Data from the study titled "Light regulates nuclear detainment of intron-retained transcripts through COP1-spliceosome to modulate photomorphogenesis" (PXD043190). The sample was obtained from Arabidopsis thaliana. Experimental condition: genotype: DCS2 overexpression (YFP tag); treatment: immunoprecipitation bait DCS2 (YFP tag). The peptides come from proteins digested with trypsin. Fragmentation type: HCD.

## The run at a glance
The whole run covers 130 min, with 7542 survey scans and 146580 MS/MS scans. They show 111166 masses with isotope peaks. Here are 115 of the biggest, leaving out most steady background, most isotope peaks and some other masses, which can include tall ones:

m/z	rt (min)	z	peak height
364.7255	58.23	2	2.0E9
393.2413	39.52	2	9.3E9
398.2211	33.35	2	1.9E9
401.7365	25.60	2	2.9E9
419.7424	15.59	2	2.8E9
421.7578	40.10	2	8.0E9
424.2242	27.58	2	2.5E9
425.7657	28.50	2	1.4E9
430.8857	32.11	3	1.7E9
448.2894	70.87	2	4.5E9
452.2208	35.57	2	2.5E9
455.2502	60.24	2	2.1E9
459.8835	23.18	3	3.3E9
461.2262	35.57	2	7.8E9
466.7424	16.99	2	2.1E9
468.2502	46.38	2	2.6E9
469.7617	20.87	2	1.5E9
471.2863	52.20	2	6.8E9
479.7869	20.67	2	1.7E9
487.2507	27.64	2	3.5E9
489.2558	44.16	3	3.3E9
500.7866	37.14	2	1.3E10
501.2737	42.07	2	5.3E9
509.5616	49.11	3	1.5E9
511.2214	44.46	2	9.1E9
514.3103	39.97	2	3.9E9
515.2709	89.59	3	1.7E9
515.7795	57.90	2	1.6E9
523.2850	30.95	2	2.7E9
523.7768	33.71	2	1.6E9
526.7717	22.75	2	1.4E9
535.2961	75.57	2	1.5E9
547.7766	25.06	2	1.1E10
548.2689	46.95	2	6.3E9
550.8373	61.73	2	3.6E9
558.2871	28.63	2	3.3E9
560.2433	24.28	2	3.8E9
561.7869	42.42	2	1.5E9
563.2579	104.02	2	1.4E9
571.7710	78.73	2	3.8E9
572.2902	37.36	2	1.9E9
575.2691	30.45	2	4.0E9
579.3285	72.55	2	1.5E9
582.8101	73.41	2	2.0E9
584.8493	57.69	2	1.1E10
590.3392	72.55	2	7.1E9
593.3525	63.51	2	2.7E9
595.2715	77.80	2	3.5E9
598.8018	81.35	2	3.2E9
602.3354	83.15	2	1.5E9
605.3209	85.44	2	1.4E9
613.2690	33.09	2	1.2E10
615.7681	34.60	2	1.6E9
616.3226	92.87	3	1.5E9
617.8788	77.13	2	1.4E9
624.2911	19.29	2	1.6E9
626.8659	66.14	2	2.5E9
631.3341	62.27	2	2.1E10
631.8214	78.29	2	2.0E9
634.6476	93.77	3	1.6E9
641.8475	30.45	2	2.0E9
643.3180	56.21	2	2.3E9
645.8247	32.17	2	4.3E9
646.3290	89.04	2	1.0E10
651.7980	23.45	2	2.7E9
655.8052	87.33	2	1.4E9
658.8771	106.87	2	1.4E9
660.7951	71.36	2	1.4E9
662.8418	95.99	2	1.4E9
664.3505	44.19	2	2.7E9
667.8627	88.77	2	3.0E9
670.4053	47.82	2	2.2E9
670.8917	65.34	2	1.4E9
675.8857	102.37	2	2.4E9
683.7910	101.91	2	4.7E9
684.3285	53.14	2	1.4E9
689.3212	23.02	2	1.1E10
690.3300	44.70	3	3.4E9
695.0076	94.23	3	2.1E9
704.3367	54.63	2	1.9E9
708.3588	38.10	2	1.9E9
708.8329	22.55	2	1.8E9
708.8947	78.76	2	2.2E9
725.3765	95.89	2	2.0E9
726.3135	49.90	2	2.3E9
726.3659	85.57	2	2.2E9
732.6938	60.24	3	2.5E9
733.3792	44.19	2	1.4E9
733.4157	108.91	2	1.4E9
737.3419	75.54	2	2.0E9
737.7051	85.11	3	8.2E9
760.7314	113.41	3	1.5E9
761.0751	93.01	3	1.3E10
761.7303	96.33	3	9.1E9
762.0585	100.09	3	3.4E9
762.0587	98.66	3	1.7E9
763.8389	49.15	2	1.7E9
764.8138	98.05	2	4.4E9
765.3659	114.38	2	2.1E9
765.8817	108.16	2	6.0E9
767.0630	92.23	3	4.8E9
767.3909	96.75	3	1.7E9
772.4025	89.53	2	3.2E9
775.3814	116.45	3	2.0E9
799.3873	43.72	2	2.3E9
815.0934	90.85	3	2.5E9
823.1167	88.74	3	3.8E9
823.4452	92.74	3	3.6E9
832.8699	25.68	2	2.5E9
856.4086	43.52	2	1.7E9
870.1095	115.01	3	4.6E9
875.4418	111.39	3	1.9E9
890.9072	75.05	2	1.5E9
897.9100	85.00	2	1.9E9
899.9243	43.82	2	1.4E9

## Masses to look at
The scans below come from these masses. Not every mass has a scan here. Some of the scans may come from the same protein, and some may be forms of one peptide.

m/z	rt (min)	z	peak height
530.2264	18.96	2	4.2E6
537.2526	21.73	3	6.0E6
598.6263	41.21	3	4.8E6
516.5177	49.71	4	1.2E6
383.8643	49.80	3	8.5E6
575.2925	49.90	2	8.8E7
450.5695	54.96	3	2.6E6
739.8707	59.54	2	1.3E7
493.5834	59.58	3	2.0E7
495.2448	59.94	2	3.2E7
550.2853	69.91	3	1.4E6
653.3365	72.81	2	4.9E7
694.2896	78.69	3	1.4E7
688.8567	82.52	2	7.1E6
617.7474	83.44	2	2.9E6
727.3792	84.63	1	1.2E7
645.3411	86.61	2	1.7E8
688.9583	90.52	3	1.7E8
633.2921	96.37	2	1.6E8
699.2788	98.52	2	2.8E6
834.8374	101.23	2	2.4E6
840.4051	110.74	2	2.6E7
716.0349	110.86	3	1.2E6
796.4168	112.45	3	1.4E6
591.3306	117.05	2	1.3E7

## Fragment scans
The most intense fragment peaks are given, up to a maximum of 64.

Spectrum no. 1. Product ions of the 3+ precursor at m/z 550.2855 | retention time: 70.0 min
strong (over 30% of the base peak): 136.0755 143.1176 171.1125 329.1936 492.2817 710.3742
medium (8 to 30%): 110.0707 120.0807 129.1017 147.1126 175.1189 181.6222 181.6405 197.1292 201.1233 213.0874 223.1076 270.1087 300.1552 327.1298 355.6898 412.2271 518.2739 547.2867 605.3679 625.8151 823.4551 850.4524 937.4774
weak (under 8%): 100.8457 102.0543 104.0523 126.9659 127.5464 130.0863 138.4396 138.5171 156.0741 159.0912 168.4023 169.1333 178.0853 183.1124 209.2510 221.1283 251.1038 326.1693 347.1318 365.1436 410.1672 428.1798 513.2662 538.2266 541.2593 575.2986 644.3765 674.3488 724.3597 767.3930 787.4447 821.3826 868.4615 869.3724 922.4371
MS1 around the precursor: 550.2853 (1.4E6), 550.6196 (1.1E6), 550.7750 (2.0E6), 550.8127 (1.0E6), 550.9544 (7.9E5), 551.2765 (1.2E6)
Labelled peaks:
y1 +R	175.1189
y3 +PG	329.1936
y6 +PFH	710.3742
y6^2	355.6898
y7 +I	823.4551
y7^2	412.2271
y9^2 +PD	518.2739
y11^2 +GG	575.2986
y12^2 +T	625.8151
b2 +AV	171.1125
b3 +E	300.1552
a2	143.1176
int. VT-H2O	183.1124
int. VT	201.1233
int. PD	213.0874
int. GPD	270.1087
int. PDI	326.1693
int. GGPD	327.1298
immonium E	102.0543
immonium H	110.0707
immonium F	120.0807
Assignment: AVEVTGGPDIPFHPGR, confident
Source protein: L-ascorbate peroxidase 1, cytosolic (APX1, Q05431)

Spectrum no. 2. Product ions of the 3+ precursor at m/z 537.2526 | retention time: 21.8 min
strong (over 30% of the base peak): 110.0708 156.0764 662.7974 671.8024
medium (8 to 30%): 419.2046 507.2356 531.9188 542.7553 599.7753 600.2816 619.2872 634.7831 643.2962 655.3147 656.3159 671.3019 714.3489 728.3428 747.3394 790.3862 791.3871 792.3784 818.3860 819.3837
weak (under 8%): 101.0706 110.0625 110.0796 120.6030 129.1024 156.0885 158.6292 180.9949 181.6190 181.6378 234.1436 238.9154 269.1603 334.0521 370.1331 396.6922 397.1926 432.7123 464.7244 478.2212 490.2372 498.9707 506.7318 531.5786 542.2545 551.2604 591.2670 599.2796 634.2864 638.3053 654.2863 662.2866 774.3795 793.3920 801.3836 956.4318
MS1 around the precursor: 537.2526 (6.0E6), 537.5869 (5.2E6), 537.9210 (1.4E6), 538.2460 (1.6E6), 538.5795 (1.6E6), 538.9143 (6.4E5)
Labelled peaks:
y1 +H	156.0764
y2 +I	269.1603
y7	655.3147
y8 +H	792.3784
y8^2	396.6922
b3 +RFD	419.2046
b4 +A	490.2372
b5 +E	619.2872
b6 +Q	747.3394
b7 +A	818.3860
b8^2 +H	478.2212
b9^2 +G	506.7318
b10^2 +A	542.2545
b11^2 +N	599.2796
b13^2 +SG	671.3019
y8-H2O	774.3795
b12-NH3^2	634.2864
b13-H2O^2	662.2866
b13-NH3^2	662.7974
a7	790.3862
precursor-NH3^3	531.5786
immonium Q	101.0706
immonium H	110.0708
b12-NH3^2 iso1	634.7831
Assignment: RFDAEQAHGANSGIH, confident
Source protein: L-ascorbate peroxidase 1, cytosolic (APX1, Q05431)

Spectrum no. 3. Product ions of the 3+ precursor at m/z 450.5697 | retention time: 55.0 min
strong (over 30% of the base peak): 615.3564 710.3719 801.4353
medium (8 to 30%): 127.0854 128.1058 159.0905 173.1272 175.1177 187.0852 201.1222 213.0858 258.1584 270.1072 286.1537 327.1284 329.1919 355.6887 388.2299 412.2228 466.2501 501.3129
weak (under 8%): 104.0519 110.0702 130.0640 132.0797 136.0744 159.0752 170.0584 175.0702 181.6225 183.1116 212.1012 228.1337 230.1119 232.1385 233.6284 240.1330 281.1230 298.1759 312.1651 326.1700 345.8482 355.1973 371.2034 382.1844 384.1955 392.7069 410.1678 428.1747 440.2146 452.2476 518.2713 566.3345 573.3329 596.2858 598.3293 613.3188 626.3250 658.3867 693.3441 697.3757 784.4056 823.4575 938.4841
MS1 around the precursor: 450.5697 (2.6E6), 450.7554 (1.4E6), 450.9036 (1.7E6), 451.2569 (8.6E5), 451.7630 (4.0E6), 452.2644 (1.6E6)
Compared with scan 1, this peptide measures about 299.15 Da lighter. Shared peaks include scan 1's y1, y3, y6, y6^2, y7 and y9^2.
Labelled peaks:
y1 +R	175.1177
y2 +G	232.1385
y3 +P	329.1919
y4 +H	466.2501
y4^2	233.6284
y5 +F	613.3188
y6 +P	710.3719
y6^2	355.6887
y7 +I	823.4575
y8 +D	938.4841
y9^2 +P	518.2713
b2 +VT	201.1222
b5 +GGP	412.2228
y3-NH3	312.1651
y5-NH3	596.2858
y6-NH3	693.3441
b2-H2O	183.1116
b3-H2O	240.1330
a2	173.1272
int. GGP	212.1012
int. GPD	270.1072
int. PDI	326.1700
int. GGPD	327.1284
int. PFH	382.1844
immonium H	110.0702
Assignment: VTGGPDIPFHPGR, confident
Source protein: L-ascorbate peroxidase 1, cytosolic (APX1, Q05431)

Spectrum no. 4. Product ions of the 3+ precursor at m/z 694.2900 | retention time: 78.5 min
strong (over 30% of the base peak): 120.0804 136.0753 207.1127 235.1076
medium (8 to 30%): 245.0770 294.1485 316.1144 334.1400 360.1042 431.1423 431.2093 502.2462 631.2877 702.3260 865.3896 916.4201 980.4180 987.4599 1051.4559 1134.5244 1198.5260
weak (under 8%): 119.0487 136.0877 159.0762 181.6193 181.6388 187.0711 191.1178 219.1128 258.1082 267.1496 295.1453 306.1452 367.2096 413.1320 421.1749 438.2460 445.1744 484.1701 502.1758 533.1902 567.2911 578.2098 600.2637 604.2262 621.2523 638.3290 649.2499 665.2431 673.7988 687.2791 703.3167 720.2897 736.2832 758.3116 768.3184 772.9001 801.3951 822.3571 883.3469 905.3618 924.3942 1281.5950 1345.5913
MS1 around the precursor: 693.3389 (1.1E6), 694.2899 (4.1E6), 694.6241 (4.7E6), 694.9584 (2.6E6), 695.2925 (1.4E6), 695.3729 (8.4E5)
Labelled peaks:
y2 +M(+15.99)K	294.1485
y3 +H	431.2093
y4 +A	502.2462
y5 +E	631.2877
y6 +A	702.3260
y7 +Y	865.3896
y8 +D	980.4180
y9 +A	1051.4559
y10 +F	1198.5260
y11 +F	1345.5913
b2 +YA	235.1076
b3 +A	306.1452
b4 +D	421.1749
b6 +ED	665.2431
b7 +A	736.2832
b8 +F	883.3469
y3-CH4SO	367.2096
y4-CH4SO	438.2460
y5-CH4SO	567.2911
y6-CH4SO	638.3290
y7-CH4SO	801.3951
y8-CH4SO	916.4201
y9-CH4SO	987.4599
y10-CH4SO	1134.5244
y11-CH4SO	1281.5950
a2	207.1127
int. AD-CO	159.0762
int. AD	187.0711
int. AF-CO	191.1178
int. AF	219.1128
int. DE	245.0770
int. AAD	258.1082
int. FF-CO	267.1496
int. FF	295.1453
int. ADE	316.1144
int. DAF	334.1400
int. DED	360.1042
int. ADED	431.1423
immonium F	120.0804
immonium Y	136.0753
Assignment: YAADEDAFFADYAEAHM(+15.99)K, confident
Source protein: L-ascorbate peroxidase 1, cytosolic (APX1, Q05431)

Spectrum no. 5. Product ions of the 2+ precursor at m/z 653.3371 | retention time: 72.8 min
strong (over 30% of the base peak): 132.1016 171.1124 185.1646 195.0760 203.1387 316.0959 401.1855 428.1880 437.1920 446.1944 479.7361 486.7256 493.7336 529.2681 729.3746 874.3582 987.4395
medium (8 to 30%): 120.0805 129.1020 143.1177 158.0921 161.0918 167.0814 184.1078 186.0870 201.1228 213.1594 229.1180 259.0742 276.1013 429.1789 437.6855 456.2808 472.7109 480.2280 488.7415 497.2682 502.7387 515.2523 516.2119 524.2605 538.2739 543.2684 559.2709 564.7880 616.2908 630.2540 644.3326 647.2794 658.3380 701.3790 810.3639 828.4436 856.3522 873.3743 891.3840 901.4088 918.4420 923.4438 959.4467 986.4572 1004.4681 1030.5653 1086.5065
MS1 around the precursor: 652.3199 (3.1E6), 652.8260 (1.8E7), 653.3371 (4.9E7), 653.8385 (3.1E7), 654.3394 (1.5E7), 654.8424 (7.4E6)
Labelled peaks:
y1 +L	132.1016
y2 +A	203.1387
y10	1030.5653
b2 +QM(+15.99)	276.1013
b8	891.3840
b8^2	446.1944
b9 +I	1004.4681
b9^2	502.7387
b2-NH3	259.0742
b3-NH3	316.0959
b4-NH3	429.1789
b5-NH3	516.2119
b6-H2O	630.2540
b8-H2O	873.3743
b8-NH3	874.3582
b8-H2O^2	437.1920
b8-NH3^2	437.6855
b9-H2O	986.4572
b9-NH3	987.4395
b9-H2O^2	493.7336
b10-NH3	1086.5065
b10-H2O^2	543.2684
precursor-H2O^2	644.3326
int. GL-CO	143.1177
int. GL	171.1124
int. IV-CO	185.1646
int. LS	201.1228
int. IV	213.1594
int. DI	229.1180
int. KDIV	456.2808
Assignment: QM(+15.99)GLSDKDIVAL, leaning
Source protein: L-ascorbate peroxidase 1, cytosolic (APX1, Q05431), if the peptide is right

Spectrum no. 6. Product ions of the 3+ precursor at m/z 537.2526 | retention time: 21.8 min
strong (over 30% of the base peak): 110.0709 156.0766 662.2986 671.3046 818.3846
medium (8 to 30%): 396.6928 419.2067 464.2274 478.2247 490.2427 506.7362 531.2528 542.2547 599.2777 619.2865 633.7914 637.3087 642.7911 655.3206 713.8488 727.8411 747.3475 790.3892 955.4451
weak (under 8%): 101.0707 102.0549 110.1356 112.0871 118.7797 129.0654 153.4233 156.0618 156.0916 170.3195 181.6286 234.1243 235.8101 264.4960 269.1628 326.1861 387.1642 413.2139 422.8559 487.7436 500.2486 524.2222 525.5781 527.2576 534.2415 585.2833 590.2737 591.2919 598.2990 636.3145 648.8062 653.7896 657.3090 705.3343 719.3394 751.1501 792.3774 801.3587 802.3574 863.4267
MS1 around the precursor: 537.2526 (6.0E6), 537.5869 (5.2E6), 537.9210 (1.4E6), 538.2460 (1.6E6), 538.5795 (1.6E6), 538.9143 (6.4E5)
The same precursor as scan 2 and at about the same time. The peaks in common include scan 2's b10^2, b11^2, b13^2, y1, y2, y7, y8 and y8^2.
Labelled peaks:
y1 +H	156.0766
y2 +I	269.1628
y3 +G	326.1861
y4 +S	413.2139
y5 +N	527.2576
y6 +A	598.2990
y7 +G	655.3206
y8 +H	792.3774
y8^2	396.6928
y9 +A	863.4267
y13^2	653.7896
b3 +RFD	419.2067
b4 +A	490.2427
b5 +E	619.2865
b6 +Q	747.3475
b7 +A	818.3846
b8 +H	955.4451
b8^2	478.2247
b9^2 +G	506.7362
b10^2 +A	542.2547
b11^2 +N	599.2777
b12^2 +S	642.7911
b13^2 +G	671.3046
b14^2 +I	727.8411
y7-H2O	637.3087
b7-NH3	801.3587
b11-H2O^2	590.2737
b12-H2O^2	633.7914
b13-H2O^2	662.2986
b14-NH3^2	719.3394
a5	591.2919
a7	790.3892
precursor-H2O^3	531.2528
int. GA	129.0654
immonium Q	101.0707
immonium E	102.0549
immonium H	110.0709
immonium R-NH3	112.0871
Assignment: RFDAEQAHGANSGIH, confident
Source protein: L-ascorbate peroxidase 1, cytosolic (APX1, Q05431)

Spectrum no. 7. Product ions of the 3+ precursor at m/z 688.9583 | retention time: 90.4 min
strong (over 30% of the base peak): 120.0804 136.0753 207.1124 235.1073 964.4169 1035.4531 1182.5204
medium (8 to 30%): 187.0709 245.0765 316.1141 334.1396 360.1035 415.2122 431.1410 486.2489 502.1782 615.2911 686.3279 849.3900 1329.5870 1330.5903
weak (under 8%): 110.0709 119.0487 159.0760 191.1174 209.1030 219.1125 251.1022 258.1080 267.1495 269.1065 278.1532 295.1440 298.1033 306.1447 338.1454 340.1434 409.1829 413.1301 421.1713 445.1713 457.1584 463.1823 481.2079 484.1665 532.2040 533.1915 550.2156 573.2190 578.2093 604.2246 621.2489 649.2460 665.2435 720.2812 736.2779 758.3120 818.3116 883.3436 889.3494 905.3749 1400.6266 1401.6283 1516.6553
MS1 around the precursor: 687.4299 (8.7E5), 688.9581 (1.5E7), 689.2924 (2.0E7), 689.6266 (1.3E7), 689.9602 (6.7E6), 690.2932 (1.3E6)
Relative to scan 4, the neutral mass is about 16.00 Da lighter. Recurring here: scan 4's b2, b3, b4, b6, b7 and b8. Moved by the same mass: scan 4's y2 to 278.1532, y3 to 415.2122, y4 to 486.2489, y5 to 615.2911, y6 to 686.3279.
Labelled peaks:
y2 +MK	278.1532
y3 +H	415.2122
y4 +A	486.2489
y5 +E	615.2911
y6 +A	686.3279
y7 +Y	849.3900
y8 +D	964.4169
y9 +A	1035.4531
y10 +F	1182.5204
y11 +F	1329.5870
y12 +A	1400.6266
b2 +YA	235.1073
b3 +A	306.1447
b4 +D	421.1713
b5 +E	550.2156
b6 +D	665.2435
b7 +A	736.2779
b8 +F	883.3436
b5-H2O	532.2040
a2	207.1124
int. AD-CO	159.0760
int. AD	187.0709
int. AF-CO	191.1174
int. AH	209.1030
int. AF	219.1125
int. DE	245.0765
int. AAD	258.1080
int. FF-CO	267.1495
int. HM	269.1065
int. FF	295.1440
int. ADE-H2O	298.1033
int. ADE	316.1141
int. DAF	334.1396
int. EAH	338.1454
int. AHM	340.1434
int. DED	360.1035
int. AEAH	409.1829
int. ADED	431.1410
int. EDAF	463.1823
int. DAFF	481.2079
immonium H	110.0709
immonium F	120.0804
immonium Y	136.0753
y11 iso1	1330.5903
y12 iso1	1401.6283
Assignment: YAADEDAFFADYAEAHMK, confident
Source protein: L-ascorbate peroxidase 1, cytosolic (APX1, Q05431)

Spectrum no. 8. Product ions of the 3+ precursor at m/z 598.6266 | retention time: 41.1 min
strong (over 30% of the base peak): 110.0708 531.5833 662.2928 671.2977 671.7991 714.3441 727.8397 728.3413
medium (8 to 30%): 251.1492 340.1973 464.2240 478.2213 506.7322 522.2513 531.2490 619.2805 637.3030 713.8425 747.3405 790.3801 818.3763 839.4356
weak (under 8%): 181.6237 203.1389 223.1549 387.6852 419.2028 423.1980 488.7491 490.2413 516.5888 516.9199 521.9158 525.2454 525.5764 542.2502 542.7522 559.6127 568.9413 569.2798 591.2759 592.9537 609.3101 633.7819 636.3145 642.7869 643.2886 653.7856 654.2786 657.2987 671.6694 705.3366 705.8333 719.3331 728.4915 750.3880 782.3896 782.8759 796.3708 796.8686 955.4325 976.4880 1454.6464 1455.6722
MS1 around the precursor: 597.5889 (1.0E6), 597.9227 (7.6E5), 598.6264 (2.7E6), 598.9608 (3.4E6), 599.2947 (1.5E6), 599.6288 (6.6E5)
Relative to scan 2, this peptide measures about 184.12 Da heavier. The peaks in common include scan 2's b4, b5, b6, b7, b8^2, b9^2, b10^2 and b13^2. Moved by the same mass, divided by the ion's charge: scan 2's y1 to 340.1973 (y3 here), y7 to 839.4356 (y9 here), y8 to 976.4880 (y10 here), y8^2 to 488.7491 (y10^2 here).
Labelled peaks:
y2 +IA	203.1389
y3 +H	340.1973
y9	839.4356
y10 +H	976.4880
y10^2	488.7491
b3 +RFD	419.2028
b4 +A	490.2413
b5 +E	619.2805
b6 +Q	747.3405
b7 +A	818.3763
b8 +H	955.4325
b8^2	478.2213
b9^2 +G	506.7322
b10^2 +A	542.2502
b12^2 +NS	642.7869
b13^2 +G	671.2977
b14^2 +I	727.8397
b15^2 +H	796.3708
b12-H2O^2	633.7819
b13-H2O^2	662.2928
b14-NH3^2	719.3331
a7	790.3801
precursor-NH3^3	592.9537
int. IH-CO	223.1549
int. IH	251.1492
immonium H	110.0708
b10^2 iso1	542.7522
b12^2 iso1	643.2886
b13^2 iso1	671.7991
b14^2 iso1	728.3413
b15^2 iso1	796.8686
Assignment: RFDAEQAHGANSGIHIA, confident
Source protein: L-ascorbate peroxidase 1, cytosolic (APX1, Q05431)

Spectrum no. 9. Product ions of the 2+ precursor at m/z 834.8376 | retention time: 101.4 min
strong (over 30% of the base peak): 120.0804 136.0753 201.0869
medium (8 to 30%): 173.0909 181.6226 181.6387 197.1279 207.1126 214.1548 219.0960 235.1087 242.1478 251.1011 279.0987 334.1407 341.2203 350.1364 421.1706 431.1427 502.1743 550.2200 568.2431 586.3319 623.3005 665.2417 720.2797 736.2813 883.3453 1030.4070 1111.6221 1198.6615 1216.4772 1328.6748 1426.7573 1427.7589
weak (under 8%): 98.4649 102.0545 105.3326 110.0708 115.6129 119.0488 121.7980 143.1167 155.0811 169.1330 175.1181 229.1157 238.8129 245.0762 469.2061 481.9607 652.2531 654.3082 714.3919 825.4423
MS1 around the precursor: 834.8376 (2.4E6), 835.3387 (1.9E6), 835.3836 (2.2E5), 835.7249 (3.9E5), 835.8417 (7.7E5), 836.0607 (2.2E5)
Against scan 7, the neutral mass is about 396.19 Da lighter. Shared peaks include scan 7's b2, b4, b5, b6, b7 and b8. Moved by the same mass: that scan's y5 to 219.0960 (y2 here).
Labelled peaks:
y2 +EA	219.0960
b2 +YA	235.1087
b4 +AD	421.1706
b5 +E	550.2200
b6 +D	665.2417
b7 +A	736.2813
b8 +F	883.3453
b9 +F	1030.4070
b11 +AD	1216.4772
y2-H2O	201.0869
a2	207.1126
int. DE	245.0762
int. DY-CO	251.1011
int. DY	279.0987
int. DAF	334.1407
int. ADY	350.1364
int. ADED	431.1427
immonium E	102.0545
immonium F	120.0804
immonium Y	136.0753
Assignment: YAADEDAFFADYAEA, confident
Source protein: L-ascorbate peroxidase 1, cytosolic (APX1, Q05431)

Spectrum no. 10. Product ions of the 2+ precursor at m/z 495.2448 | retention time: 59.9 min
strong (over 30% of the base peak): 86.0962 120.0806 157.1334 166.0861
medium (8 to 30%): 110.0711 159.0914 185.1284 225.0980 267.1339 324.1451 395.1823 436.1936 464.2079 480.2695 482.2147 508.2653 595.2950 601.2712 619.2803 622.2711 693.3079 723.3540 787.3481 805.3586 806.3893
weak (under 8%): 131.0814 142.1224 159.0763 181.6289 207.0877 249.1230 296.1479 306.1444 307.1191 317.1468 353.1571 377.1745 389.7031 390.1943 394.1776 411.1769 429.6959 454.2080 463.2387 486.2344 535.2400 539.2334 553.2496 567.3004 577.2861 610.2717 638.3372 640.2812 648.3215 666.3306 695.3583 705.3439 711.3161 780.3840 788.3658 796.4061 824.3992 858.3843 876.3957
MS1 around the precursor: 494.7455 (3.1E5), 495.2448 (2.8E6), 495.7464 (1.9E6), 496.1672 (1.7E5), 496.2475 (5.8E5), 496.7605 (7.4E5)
Labelled peaks:
y1 +F	166.0861
y2 +T	267.1339
y6	619.2803
y7 +W	805.3586
y8 +A	876.3957
b2 +LA	185.1284
b4 +WH	508.2653
b5 +S	595.2950
b6 +A	666.3306
b7 +G	723.3540
b8 +T	824.3992
y2-H2O	249.1230
y3-H2O	306.1444
y4-H2O	377.1745
y5-H2O	464.2079
y6-H2O	601.2712
y7-H2O	787.3481
y7-H2O^2	394.1776
y8-H2O	858.3843
y8-H2O^2	429.6959
b5-H2O	577.2861
b6-H2O	648.3215
b7-H2O	705.3439
b8-H2O	806.3893
a2	157.1334
a4	480.2695
a5	567.3004
a6	638.3372
a7	695.3583
a8	796.4061
precursor-H2O^2	486.2344
int. SA-CO	131.0814
int. SA	159.0763
int. HS-H2O	207.0877
int. HS	225.0980
int. WH-CO	296.1479
int. SAGT	317.1468
int. WH	324.1451
int. HSAG	353.1571
int. AWH	395.1823
int. WHS	411.1769
int. AWHS	482.2147
immonium L/I	86.0962
immonium H	110.0711
immonium F	120.0806
immonium W	159.0914
Assignment: LAWHSAGTF, confident
Source protein: L-ascorbate peroxidase 1, cytosolic (APX1, Q05431) (or a close relative)

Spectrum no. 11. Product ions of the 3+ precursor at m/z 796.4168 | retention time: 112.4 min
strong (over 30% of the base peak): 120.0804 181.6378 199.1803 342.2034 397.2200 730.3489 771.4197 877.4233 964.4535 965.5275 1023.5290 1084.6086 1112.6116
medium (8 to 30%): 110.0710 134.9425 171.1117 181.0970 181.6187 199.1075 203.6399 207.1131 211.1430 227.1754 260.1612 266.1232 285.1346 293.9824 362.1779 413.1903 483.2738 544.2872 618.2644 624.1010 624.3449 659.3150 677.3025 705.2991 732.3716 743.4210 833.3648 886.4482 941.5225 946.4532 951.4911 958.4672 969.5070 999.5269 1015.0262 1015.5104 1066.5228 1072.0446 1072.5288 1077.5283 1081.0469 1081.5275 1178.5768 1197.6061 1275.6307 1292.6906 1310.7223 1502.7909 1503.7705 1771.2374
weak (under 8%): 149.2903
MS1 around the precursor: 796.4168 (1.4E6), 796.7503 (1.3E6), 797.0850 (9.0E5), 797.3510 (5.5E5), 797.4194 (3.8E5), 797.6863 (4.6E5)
Labelled peaks:
y2 +QL	260.1612
y3 +H	397.2200
y4 +F	544.2872
y5 +D	659.3150
y6 +A	730.3489
y7 +F	877.4233
y8 +S	964.4535
y9 +I	1077.5283
y10 +T	1178.5768
y11 +P	1275.6307
y17^2	1023.5290
y18^2 +D	1081.0469
b2 +LL	227.1754
b3 +D	342.2034
b8	965.5275
b8^2	483.2738
b9 +F	1112.6116
b11 +PT	1310.7223
y8-H2O	946.4532
y17-NH3^2	1015.0262
y18-H2O^2	1072.0446
y18-NH3^2	1072.5288
b11-H2O	1292.6906
a2	199.1803
a9	1084.6086
int. PT-CO	171.1117
int. PT-H2O	181.0970
int. PT	199.1075
int. PI	211.1430
int. HQ	266.1232
int. FH	285.1346
int. FHQ	413.1903
int. PIREQ	624.3449
int. PIREQF	771.4197
immonium H	110.0710
immonium F	120.0804
Assignment: LLDPIREQFPTISFADFHQL, confident
Source protein: L-ascorbate peroxidase 1, cytosolic (APX1, Q05431)

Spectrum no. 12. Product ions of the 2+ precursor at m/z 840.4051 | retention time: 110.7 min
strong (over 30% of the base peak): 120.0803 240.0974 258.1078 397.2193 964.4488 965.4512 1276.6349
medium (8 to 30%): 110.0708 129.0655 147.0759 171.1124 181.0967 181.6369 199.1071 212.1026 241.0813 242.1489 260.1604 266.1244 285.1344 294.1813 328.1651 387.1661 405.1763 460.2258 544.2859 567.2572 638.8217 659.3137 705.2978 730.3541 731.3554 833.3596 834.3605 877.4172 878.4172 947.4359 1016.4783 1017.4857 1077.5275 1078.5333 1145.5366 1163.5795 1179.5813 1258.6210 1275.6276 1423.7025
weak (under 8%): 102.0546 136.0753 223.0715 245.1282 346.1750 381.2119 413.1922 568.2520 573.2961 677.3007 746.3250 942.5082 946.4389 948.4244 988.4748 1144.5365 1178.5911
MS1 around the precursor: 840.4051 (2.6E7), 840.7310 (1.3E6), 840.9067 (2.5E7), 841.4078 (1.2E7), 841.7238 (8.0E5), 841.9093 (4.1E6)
Against scan 11, this peptide measures about 707.43 Da lighter. Shared peaks include scan 11's y4, y5, y6, y7, y8, y9, y10 and y11. Shifted by that mass: scan 11's b9 to 405.1763 (b3 here).
Labelled peaks:
y2 +QL	260.1604
y3 +H	397.2193
y4 +F	544.2859
y5 +D	659.3137
y6 +A	730.3541
y7 +F	877.4172
y8 +S	964.4488
y9 +I	1077.5275
y10 +T	1178.5911
y11 +P	1275.6276
b2 +EQ	258.1078
b3 +F	405.1763
y2-H2O	242.1489
y8-H2O	946.4389
y11-NH3	1258.6210
b2-H2O	240.0974
b2-NH3	241.0813
b3-H2O	387.1661
a1	102.0546
int. PT-CO	171.1124
int. PT-H2O	181.0967
int. PT	199.1071
int. FP	245.1282
int. HQ	266.1244
int. FH	285.1344
int. FPT-H2O	328.1651
int. FPT	346.1750
int. FHQ	413.1922
immonium H	110.0708
immonium F	120.0803
Assignment: EQFPTISFADFHQL, confident
Source protein: L-ascorbate peroxidase 1, cytosolic (APX1, Q05431)

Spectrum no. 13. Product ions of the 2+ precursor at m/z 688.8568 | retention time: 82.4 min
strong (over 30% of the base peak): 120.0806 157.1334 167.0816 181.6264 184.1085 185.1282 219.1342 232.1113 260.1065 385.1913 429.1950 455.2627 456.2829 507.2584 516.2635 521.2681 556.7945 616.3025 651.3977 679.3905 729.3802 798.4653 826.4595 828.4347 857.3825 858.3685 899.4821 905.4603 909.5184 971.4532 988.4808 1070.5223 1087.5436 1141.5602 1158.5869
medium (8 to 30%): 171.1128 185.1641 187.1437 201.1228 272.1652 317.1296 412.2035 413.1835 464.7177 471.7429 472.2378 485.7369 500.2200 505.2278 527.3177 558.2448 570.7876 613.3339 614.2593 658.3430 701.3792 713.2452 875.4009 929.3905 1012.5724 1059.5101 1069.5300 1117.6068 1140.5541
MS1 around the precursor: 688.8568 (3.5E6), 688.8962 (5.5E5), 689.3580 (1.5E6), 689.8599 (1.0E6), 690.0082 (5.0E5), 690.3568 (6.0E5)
Labelled peaks:
y2 +LS	219.1342
y11	1117.6068
b2 +QM	260.1065
b3 +G	317.1296
b8	875.4009
b9 +I	988.4808
b10 +V	1087.5436
b11 +A	1158.5869
y2-H2O	201.1228
y3-H2O	272.1652
b4-H2O	412.2035
b4-NH3	413.1835
b5-NH3	500.2200
b6-H2O	614.2593
b8-H2O	857.3825
b8-NH3	858.3685
b8-H2O^2	429.1950
b9-NH3	971.4532
b9-H2O^2	485.7369
b10-H2O	1069.5300
b10-NH3	1070.5223
b11-NH3	1141.5602
b11-H2O^2	570.7876
a2	232.1113
int. KDIV	456.2829
int. DKDI	472.2378
Assignment: QMGLSDKDIVALS, confident
Source protein: L-ascorbate peroxidase 1, cytosolic (APX1, Q05431)

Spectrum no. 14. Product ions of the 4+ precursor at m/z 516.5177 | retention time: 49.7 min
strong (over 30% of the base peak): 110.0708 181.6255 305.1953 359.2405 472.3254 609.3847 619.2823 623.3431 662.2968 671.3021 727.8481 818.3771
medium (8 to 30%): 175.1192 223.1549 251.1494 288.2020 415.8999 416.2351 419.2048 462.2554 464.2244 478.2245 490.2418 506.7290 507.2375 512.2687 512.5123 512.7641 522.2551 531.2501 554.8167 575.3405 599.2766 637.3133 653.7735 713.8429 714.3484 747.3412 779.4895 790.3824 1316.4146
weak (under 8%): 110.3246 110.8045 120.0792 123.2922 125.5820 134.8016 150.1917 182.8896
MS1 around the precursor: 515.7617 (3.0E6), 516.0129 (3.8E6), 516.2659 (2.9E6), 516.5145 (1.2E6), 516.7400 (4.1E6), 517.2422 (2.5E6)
Relative to scan 8, the neutral mass is about 269.18 Da heavier. Shared peaks include that scan's b4, b5, b6, b7, b8^2, b9^2, b13^2 and b14^2. Moved by the same mass, divided by the ion's charge: scan 8's y2 to 472.3254 (y4 here), y3 to 609.3847 (y5 here), y10^2 to 623.3431 (y12^2 here).
Labelled peaks:
y1 +R	175.1192
y2 +L	288.2020
y3 +A	359.2405
y4 +I	472.3254
y5 +H	609.3847
y5^2	305.1953
y7 +GI	779.4895
y11^2	554.8167
y12^2 +H	623.3431
y12^3	415.8999
b3 +RFD	419.2048
b4 +A	490.2418
b5 +E	619.2823
b6 +Q	747.3412
b7 +A	818.3771
b8^2 +H	478.2245
b9^2 +G	506.7290
b11^2 +AN	599.2766
b13^2 +SG	671.3021
b14^2 +I	727.8481
b15^3 +H	531.2501
b13-H2O^2	662.2968
a7	790.3824
precursor-NH3^4	512.2687
int. IH-CO	223.1549
int. IH	251.1494
immonium H	110.0708
immonium F	120.0792
Assignment: RFDAEQAHGANSGIHIALR, confident
Source protein: L-ascorbate peroxidase 1, cytosolic (APX1, Q05431)

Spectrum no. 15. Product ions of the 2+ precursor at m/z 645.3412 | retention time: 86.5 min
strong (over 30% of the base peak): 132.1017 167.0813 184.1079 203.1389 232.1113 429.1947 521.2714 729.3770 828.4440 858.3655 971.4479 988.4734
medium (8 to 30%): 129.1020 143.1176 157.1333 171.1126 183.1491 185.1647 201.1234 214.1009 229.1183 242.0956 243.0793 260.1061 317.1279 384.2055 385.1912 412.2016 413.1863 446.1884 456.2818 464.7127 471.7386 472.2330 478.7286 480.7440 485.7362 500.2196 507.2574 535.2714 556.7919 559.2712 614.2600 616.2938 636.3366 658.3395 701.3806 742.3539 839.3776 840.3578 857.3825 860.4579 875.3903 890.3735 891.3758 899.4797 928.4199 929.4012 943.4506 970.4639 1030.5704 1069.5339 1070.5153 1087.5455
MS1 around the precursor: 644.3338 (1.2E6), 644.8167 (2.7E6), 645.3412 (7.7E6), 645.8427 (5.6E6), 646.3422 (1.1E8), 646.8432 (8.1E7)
Against scan 13, this peptide measures about 87.03 Da lighter. Shared peaks include scan 13's b2, b3, b8, b9 and b10. Shifted by that mass: scan 13's y2 to 132.1017 (y1 here), y11 to 1030.5704 (y10 here).
Labelled peaks:
y1 +L	132.1017
y2 +A	203.1389
y10	1030.5704
b2 +QM	260.1061
b3 +G	317.1279
b8	875.3903
b9 +I	988.4734
b10 +V	1087.5455
b2-H2O	242.0956
b2-NH3	243.0793
b4-H2O	412.2016
b4-NH3	413.1863
b5-NH3	500.2196
b6-H2O	614.2600
b7-H2O	742.3539
b8-H2O	857.3825
b8-NH3	858.3655
b8-H2O^2	429.1947
b9-H2O	970.4639
b9-NH3	971.4479
b9-H2O^2	485.7362
b10-H2O	1069.5339
b10-NH3	1070.5153
b10-H2O^2	535.2714
a2	232.1113
precursor-H2O^2	636.3366
int. GL-CO	143.1176
int. GL	171.1126
int. LS	201.1234
int. DI	229.1183
int. SDKD	446.1884
int. KDIV	456.2818
Assignment: QMGLSDKDIVAL, confident
Source protein: L-ascorbate peroxidase 1, cytosolic (APX1, Q05431)

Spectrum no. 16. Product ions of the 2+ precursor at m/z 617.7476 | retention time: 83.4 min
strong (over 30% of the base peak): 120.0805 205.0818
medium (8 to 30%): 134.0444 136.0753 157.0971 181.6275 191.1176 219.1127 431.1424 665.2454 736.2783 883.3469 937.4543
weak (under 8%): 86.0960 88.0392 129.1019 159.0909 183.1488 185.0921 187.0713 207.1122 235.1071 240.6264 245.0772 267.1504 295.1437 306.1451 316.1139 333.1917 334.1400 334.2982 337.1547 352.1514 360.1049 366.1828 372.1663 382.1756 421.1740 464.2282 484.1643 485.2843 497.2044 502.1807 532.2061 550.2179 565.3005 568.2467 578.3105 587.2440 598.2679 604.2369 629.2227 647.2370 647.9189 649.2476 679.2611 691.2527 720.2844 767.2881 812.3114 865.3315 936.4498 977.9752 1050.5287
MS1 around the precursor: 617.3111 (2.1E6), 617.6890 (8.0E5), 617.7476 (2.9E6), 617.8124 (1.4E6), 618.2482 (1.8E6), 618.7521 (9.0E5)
Against scan 9, this peptide measures about 434.18 Da lighter. The peaks in common include scan 9's b2, b4, b5, b6, b7 and b8.
Labelled peaks:
y1 +D	134.0444
y2 +A	205.0818
y3 +F	352.1514
b2 +YA	235.1071
b3 +A	306.1451
b4 +D	421.1740
b5 +E	550.2179
b6 +D	665.2454
b7 +A	736.2783
b8 +F	883.3469
y2-H2O	187.0713
y3-H2O	334.1400
b5-H2O	532.2061
b6-H2O	647.2370
b8-H2O	865.3315
a2	207.1122
int. AF-CO	191.1176
int. AF	219.1127
int. DE	245.0772
int. FF-CO	267.1504
int. FF	295.1437
int. ADE	316.1139
int. DED	360.1049
int. AFF	366.1828
int. ADED	431.1424
immonium D	88.0392
immonium F	120.0805
immonium Y	136.0753
Assignment: YAADEDAFFAD, confident
Source protein: L-ascorbate peroxidase 1, cytosolic (APX1, Q05431)

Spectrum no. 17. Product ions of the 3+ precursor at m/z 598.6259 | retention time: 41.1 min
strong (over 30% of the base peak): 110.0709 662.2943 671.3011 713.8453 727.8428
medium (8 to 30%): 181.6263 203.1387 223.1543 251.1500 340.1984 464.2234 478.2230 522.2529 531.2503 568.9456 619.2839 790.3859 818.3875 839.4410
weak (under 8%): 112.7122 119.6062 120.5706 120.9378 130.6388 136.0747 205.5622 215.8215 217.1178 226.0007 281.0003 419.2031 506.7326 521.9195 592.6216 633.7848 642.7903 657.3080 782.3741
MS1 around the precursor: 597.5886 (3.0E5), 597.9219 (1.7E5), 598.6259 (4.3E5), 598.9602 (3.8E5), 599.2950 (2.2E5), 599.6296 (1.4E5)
The same precursor as scan 8 and at about the same time. Recurring here: that scan's b8^2, b9^2, b12^2, b13^2, b14^2, y2, y3 and y9.
Labelled peaks:
y2 +IA	203.1387
y3 +H	340.1984
y9	839.4410
b3 +RFD	419.2031
b5 +AE	619.2839
b7 +QA	818.3875
b8^2 +H	478.2230
b9^2 +G	506.7326
b12^2 +ANS	642.7903
b13^2 +G	671.3011
b14^2 +I	727.8428
b12-H2O^2	633.7848
b13-H2O^2	662.2943
a7	790.3859
precursor-H2O^3	592.6216
int. IH-CO	223.1543
int. IH	251.1500
immonium H	110.0709
Assignment: RFDAEQAHGANSGIHIA, confident
Source protein: L-ascorbate peroxidase 1, cytosolic (APX1, Q05431)

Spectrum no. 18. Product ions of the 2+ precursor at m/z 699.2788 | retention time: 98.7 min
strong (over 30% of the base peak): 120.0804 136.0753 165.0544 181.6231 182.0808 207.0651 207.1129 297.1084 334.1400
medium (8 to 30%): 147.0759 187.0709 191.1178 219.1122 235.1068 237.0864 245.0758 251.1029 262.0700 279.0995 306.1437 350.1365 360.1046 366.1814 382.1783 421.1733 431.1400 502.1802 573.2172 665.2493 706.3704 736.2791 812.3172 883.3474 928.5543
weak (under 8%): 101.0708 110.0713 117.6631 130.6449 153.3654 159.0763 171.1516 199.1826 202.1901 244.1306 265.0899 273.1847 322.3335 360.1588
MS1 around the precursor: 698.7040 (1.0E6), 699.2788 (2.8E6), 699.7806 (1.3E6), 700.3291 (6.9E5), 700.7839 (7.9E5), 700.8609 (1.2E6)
Against scan 16, the neutral mass is about 163.06 Da heavier. Shared peaks include scan 16's b2, b3, b4, b6, b7 and b8. Shifted by that mass: scan 16's y1 to 297.1084 (y2 here).
Labelled peaks:
y1 +Y	182.0808
y2 +D	297.1084
b2 +YA	235.1068
b3 +A	306.1437
b4 +D	421.1733
b6 +ED	665.2493
b7 +A	736.2791
b8 +F	883.3474
y2-H2O	279.0995
y3-H2O	350.1365
a2	207.1129
int. AD-CO	159.0763
int. AD	187.0709
int. AF-CO	191.1178
int. AF	219.1122
int. DE	245.0758
int. DAF	334.1400
int. DED	360.1046
int. AFF	366.1814
int. ADED	431.1400
immonium F	120.0804
immonium Y	136.0753
Assignment: YAADEDAFFADY, confident
Source protein: L-ascorbate peroxidase 1, cytosolic (APX1, Q05431)

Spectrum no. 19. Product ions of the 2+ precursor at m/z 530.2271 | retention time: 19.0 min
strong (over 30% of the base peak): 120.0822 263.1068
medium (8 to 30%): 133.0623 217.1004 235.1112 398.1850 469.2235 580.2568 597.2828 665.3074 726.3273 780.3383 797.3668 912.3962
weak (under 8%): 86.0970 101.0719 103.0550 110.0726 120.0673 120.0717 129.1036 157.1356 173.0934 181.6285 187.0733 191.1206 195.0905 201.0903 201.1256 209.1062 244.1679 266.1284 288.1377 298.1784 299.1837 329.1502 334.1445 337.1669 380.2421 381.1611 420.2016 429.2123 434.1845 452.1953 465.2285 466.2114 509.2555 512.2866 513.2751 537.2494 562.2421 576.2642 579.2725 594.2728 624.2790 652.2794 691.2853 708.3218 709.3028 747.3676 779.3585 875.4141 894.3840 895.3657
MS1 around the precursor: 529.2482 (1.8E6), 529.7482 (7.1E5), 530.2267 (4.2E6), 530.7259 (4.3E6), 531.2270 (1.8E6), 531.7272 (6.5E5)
Labelled peaks:
y1 +N	133.0623
y4 +HGA	398.1850
y5 +A	469.2235
y6 +Q	597.2828
y7 +E	726.3273
y8 +A	797.3668
y9 +D	912.3962
b2 +FD	263.1068
b3 +A	334.1445
y2-NH3	187.0733
y4-NH3	381.1611
y5-NH3	452.1953
y6-NH3	580.2568
y7-H2O	708.3218
y7-NH3	709.3028
y8-H2O	779.3585
y8-NH3	780.3383
y9-H2O	894.3840
y9-NH3	895.3657
int. AE-CO	173.0934
int. HG	195.0905
int. AE	201.0903
int. AH	209.1062
int. AHG	266.1284
int. AEQ	329.1502
int. QAH	337.1669
int. EQAH	466.2114
immonium Q	101.0719
immonium H	110.0726
immonium F	120.0822
Assignment: FDAEQAHGAN, confident
Source protein: L-ascorbate peroxidase 1, cytosolic (APX1, Q05431)

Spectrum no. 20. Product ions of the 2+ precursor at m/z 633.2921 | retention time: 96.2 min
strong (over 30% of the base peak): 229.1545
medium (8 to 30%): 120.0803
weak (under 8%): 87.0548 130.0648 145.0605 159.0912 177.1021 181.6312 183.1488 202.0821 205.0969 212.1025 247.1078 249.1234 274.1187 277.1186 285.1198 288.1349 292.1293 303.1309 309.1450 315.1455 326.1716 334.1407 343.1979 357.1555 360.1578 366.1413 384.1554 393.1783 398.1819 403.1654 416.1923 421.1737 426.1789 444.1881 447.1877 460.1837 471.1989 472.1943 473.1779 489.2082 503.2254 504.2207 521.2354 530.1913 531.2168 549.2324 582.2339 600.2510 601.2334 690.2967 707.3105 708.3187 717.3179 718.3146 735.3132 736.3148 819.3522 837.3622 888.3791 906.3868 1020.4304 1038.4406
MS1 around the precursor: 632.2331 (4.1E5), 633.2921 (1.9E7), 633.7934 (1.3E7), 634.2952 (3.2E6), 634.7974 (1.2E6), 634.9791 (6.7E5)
Labelled peaks:
y2 +PL	229.1545
y3 +N	343.1979
b2 +SG	145.0605
b3 +F	292.1293
b4 +E	421.1737
b6 +GA	549.2324
b7 +W	735.3132
y3-NH3	326.1716
b3-H2O	274.1187
b4-H2O	403.1654
b5-H2O	460.1837
b6-H2O	531.2168
a4	393.1783
a6	521.2354
a7	707.3105
int. GF-CO	177.1021
int. SN	202.0821
int. GF	205.0969
int. NP	212.1025
int. FE-CO	249.1234
int. FE	277.1186
int. TSN-H2O	285.1198
int. WT	288.1349
int. TSN	303.1309
int. GAW	315.1455
int. GFE	334.1407
int. GAWT	416.1923
int. EGAW	444.1881
int. WTSN	489.2082
immonium N	87.0548
immonium F	120.0803
immonium W	159.0912
Assignment: SGFEGAWTSNPL, confident
Source protein: L-ascorbate peroxidase 1, cytosolic (APX1, Q05431)

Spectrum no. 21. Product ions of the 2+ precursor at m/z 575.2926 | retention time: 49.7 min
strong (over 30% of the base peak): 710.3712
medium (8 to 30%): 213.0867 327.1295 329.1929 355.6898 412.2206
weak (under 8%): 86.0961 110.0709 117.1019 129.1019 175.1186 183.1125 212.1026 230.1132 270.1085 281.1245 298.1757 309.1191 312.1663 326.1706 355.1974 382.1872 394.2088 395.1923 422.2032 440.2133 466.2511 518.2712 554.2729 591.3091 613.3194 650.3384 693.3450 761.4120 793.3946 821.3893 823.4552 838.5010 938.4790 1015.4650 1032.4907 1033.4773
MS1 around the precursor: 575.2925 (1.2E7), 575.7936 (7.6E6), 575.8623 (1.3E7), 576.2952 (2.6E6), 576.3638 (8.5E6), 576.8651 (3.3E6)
Relative to scan 3, the neutral mass is about 200.12 Da lighter. Recurring here: that scan's y3, y4, y5, y6, y6^2, y7, y8 and y9^2. Shifted by that mass: scan 3's b5 to 212.1026 (b3 here).
Labelled peaks:
y1 +R	175.1186
y3 +PG	329.1929
y4 +H	466.2511
y5 +F	613.3194
y6 +P	710.3712
y6^2	355.6898
y7 +I	823.4552
y8 +D	938.4790
y9^2 +P	518.2712
b3 +GGP	212.1026
b4 +D	327.1295
b5 +I	440.2133
b8 +PFH	821.3893
y3-NH3	312.1663
y6-NH3	693.3450
b4-H2O	309.1191
b5-H2O	422.2032
a5	412.2206
a8	793.3946
int. PD	213.0867
int. GPD	270.1085
int. PDI	326.1706
int. PFH	382.1872
immonium L/I	86.0961
immonium H	110.0709
Assignment: GGPDIPFHPGR, confident
Source protein: L-ascorbate peroxidase 1, cytosolic (APX1, Q05431)

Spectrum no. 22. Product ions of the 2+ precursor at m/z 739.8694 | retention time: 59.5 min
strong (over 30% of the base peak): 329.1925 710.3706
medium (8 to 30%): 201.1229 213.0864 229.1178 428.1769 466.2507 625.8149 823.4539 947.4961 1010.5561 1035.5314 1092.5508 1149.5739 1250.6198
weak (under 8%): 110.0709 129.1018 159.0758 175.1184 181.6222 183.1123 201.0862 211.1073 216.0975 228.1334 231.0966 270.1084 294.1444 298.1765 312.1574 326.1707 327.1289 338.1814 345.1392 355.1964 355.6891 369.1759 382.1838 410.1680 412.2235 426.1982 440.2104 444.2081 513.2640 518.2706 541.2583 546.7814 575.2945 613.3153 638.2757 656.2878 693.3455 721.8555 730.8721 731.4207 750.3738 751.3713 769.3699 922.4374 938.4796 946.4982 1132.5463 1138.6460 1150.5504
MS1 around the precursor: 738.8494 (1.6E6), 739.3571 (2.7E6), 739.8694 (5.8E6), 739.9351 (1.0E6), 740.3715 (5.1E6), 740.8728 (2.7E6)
Relative to scan 3, this peptide measures about 129.04 Da heavier. Recurring here: scan 3's y1, y3, y4, y5, y6, y7, y8 and y9^2. Shifted by that mass: that scan's b5 to 541.2583 (b6 here).
Labelled peaks:
y1 +R	175.1184
y3 +PG	329.1925
y4 +H	466.2507
y5 +F	613.3153
y6 +P	710.3706
y7 +I	823.4539
y8 +D	938.4796
y9 +P	1035.5314
y9^2	518.2706
y10 +G	1092.5508
y10^2	546.7814
y11 +G	1149.5739
y11^2	575.2945
y12 +T	1250.6198
y12^2	625.8149
b2 +EV	229.1178
b5 +TGG	444.2081
b6 +P	541.2583
b7 +D	656.2878
b8 +I	769.3699
b11 +PFH	1150.5504
y6-NH3	693.3455
b2-H2O	211.1073
b3-H2O	312.1574
b4-H2O	369.1759
b5-H2O	426.1982
b7-H2O	638.2757
b11-H2O	1132.5463
a2	201.1229
a6	513.2640
precursor-H2O^2	730.8721
int. TG	159.0758
int. PD	213.0864
int. TGG	216.0975
int. GPD	270.1084
int. PDI	326.1707
int. GGPD	327.1289
int. PFH	382.1838
immonium H	110.0709
Assignment: EVTGGPDIPFHPGR, confident
Source protein: L-ascorbate peroxidase 1, cytosolic (APX1, Q05431)

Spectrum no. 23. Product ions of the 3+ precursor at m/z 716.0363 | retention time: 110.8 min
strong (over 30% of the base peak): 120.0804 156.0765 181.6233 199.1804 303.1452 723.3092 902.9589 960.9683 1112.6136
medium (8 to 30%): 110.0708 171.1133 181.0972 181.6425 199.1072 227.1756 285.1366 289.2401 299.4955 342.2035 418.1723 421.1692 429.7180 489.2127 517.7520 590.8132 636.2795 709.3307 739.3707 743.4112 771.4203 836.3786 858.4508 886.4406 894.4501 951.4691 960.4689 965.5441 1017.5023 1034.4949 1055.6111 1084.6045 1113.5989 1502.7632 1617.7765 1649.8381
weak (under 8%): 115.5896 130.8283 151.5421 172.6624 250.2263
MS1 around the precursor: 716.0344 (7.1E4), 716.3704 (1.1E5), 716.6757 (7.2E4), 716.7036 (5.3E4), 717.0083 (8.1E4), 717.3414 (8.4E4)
Relative to scan 11, the neutral mass is about 241.14 Da lighter. Recurring here: scan 11's b2, b3, b8 and b9. Shifted by that mass: scan 11's y3 to 156.0765 (y1 here), y4 to 303.1452 (y2 here), y5 to 418.1723 (y3 here), y6 to 489.2127 (y4 here), y7 to 636.2795 (y5 here).
Labelled peaks:
y1 +H	156.0765
y2 +F	303.1452
y3 +D	418.1723
y4 +A	489.2127
y5 +F	636.2795
y6 +S	723.3092
y9 +PTI	1034.4949
y9^2	517.7520
y15^2	902.9589
y16^2 +D	960.4689
b2 +LL	227.1756
b3 +D	342.2035
b8	965.5441
b9 +F	1112.6136
y2-H2O	285.1366
y15-NH3^2	894.4501
y16-H2O^2	951.4691
a2	199.1804
int. PT-CO	171.1133
int. PT-H2O	181.0972
int. PT	199.1072
int. SFAD	421.1692
int. PIREQF	771.4203
immonium H	110.0708
immonium F	120.0804
y16^2 iso1	960.9683
Assignment: LLDPIREQFPTISFADFH, confident
Source protein: L-ascorbate peroxidase 1, cytosolic (APX1, Q05431)

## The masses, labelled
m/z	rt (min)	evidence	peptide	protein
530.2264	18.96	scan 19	FDAEQAHGAN	APX1
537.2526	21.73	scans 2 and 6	RFDAEQAHGANSGIH	APX1
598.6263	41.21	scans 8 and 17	RFDAEQAHGANSGIHIA	APX1
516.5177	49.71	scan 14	RFDAEQAHGANSGIHIALR	APX1
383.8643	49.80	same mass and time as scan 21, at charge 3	GGPDIPFHPGR	APX1
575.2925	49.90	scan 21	GGPDIPFHPGR	APX1
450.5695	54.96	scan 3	VTGGPDIPFHPGR	APX1
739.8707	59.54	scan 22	EVTGGPDIPFHPGR	APX1
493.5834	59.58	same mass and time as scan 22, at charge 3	EVTGGPDIPFHPGR	APX1
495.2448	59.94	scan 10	LAWHSAGTF	APX1 (or a close relative)
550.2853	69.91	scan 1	AVEVTGGPDIPFHPGR	APX1
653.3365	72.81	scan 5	QM(+15.99)GLSDKDIVAL (uncertain)	APX1, if the peptide is right
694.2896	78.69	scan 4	YAADEDAFFADYAEAHM(+15.99)K	APX1
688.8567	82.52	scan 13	QMGLSDKDIVALS	APX1
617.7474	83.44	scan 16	YAADEDAFFAD	APX1
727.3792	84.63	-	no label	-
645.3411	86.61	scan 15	QMGLSDKDIVAL	APX1
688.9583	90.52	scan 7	YAADEDAFFADYAEAHMK	APX1
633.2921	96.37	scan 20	SGFEGAWTSNPL	APX1
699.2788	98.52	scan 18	YAADEDAFFADY	APX1
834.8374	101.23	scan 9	YAADEDAFFADYAEA	APX1
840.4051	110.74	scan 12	EQFPTISFADFHQL	APX1
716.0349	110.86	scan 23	LLDPIREQFPTISFADFH	APX1
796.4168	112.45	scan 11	LLDPIREQFPTISFADFHQL	APX1
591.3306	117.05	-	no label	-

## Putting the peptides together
- Scans 1, 2, 3, 4, 6, 7, 8, 9, 10, 11, 12, 13, 14, 15, 16, 17, 18, 19, 20, 21, 22 and 23: 19 peptides of L-ascorbate peroxidase 1, cytosolic (APX1, Q05431). These scans cover residues 39-47, 61-99, 104-119, 148-160, 173-184 and 224-241 of its 250 residues. 1 of the peptides could also come from a close relative. Scan 5 may belong here too.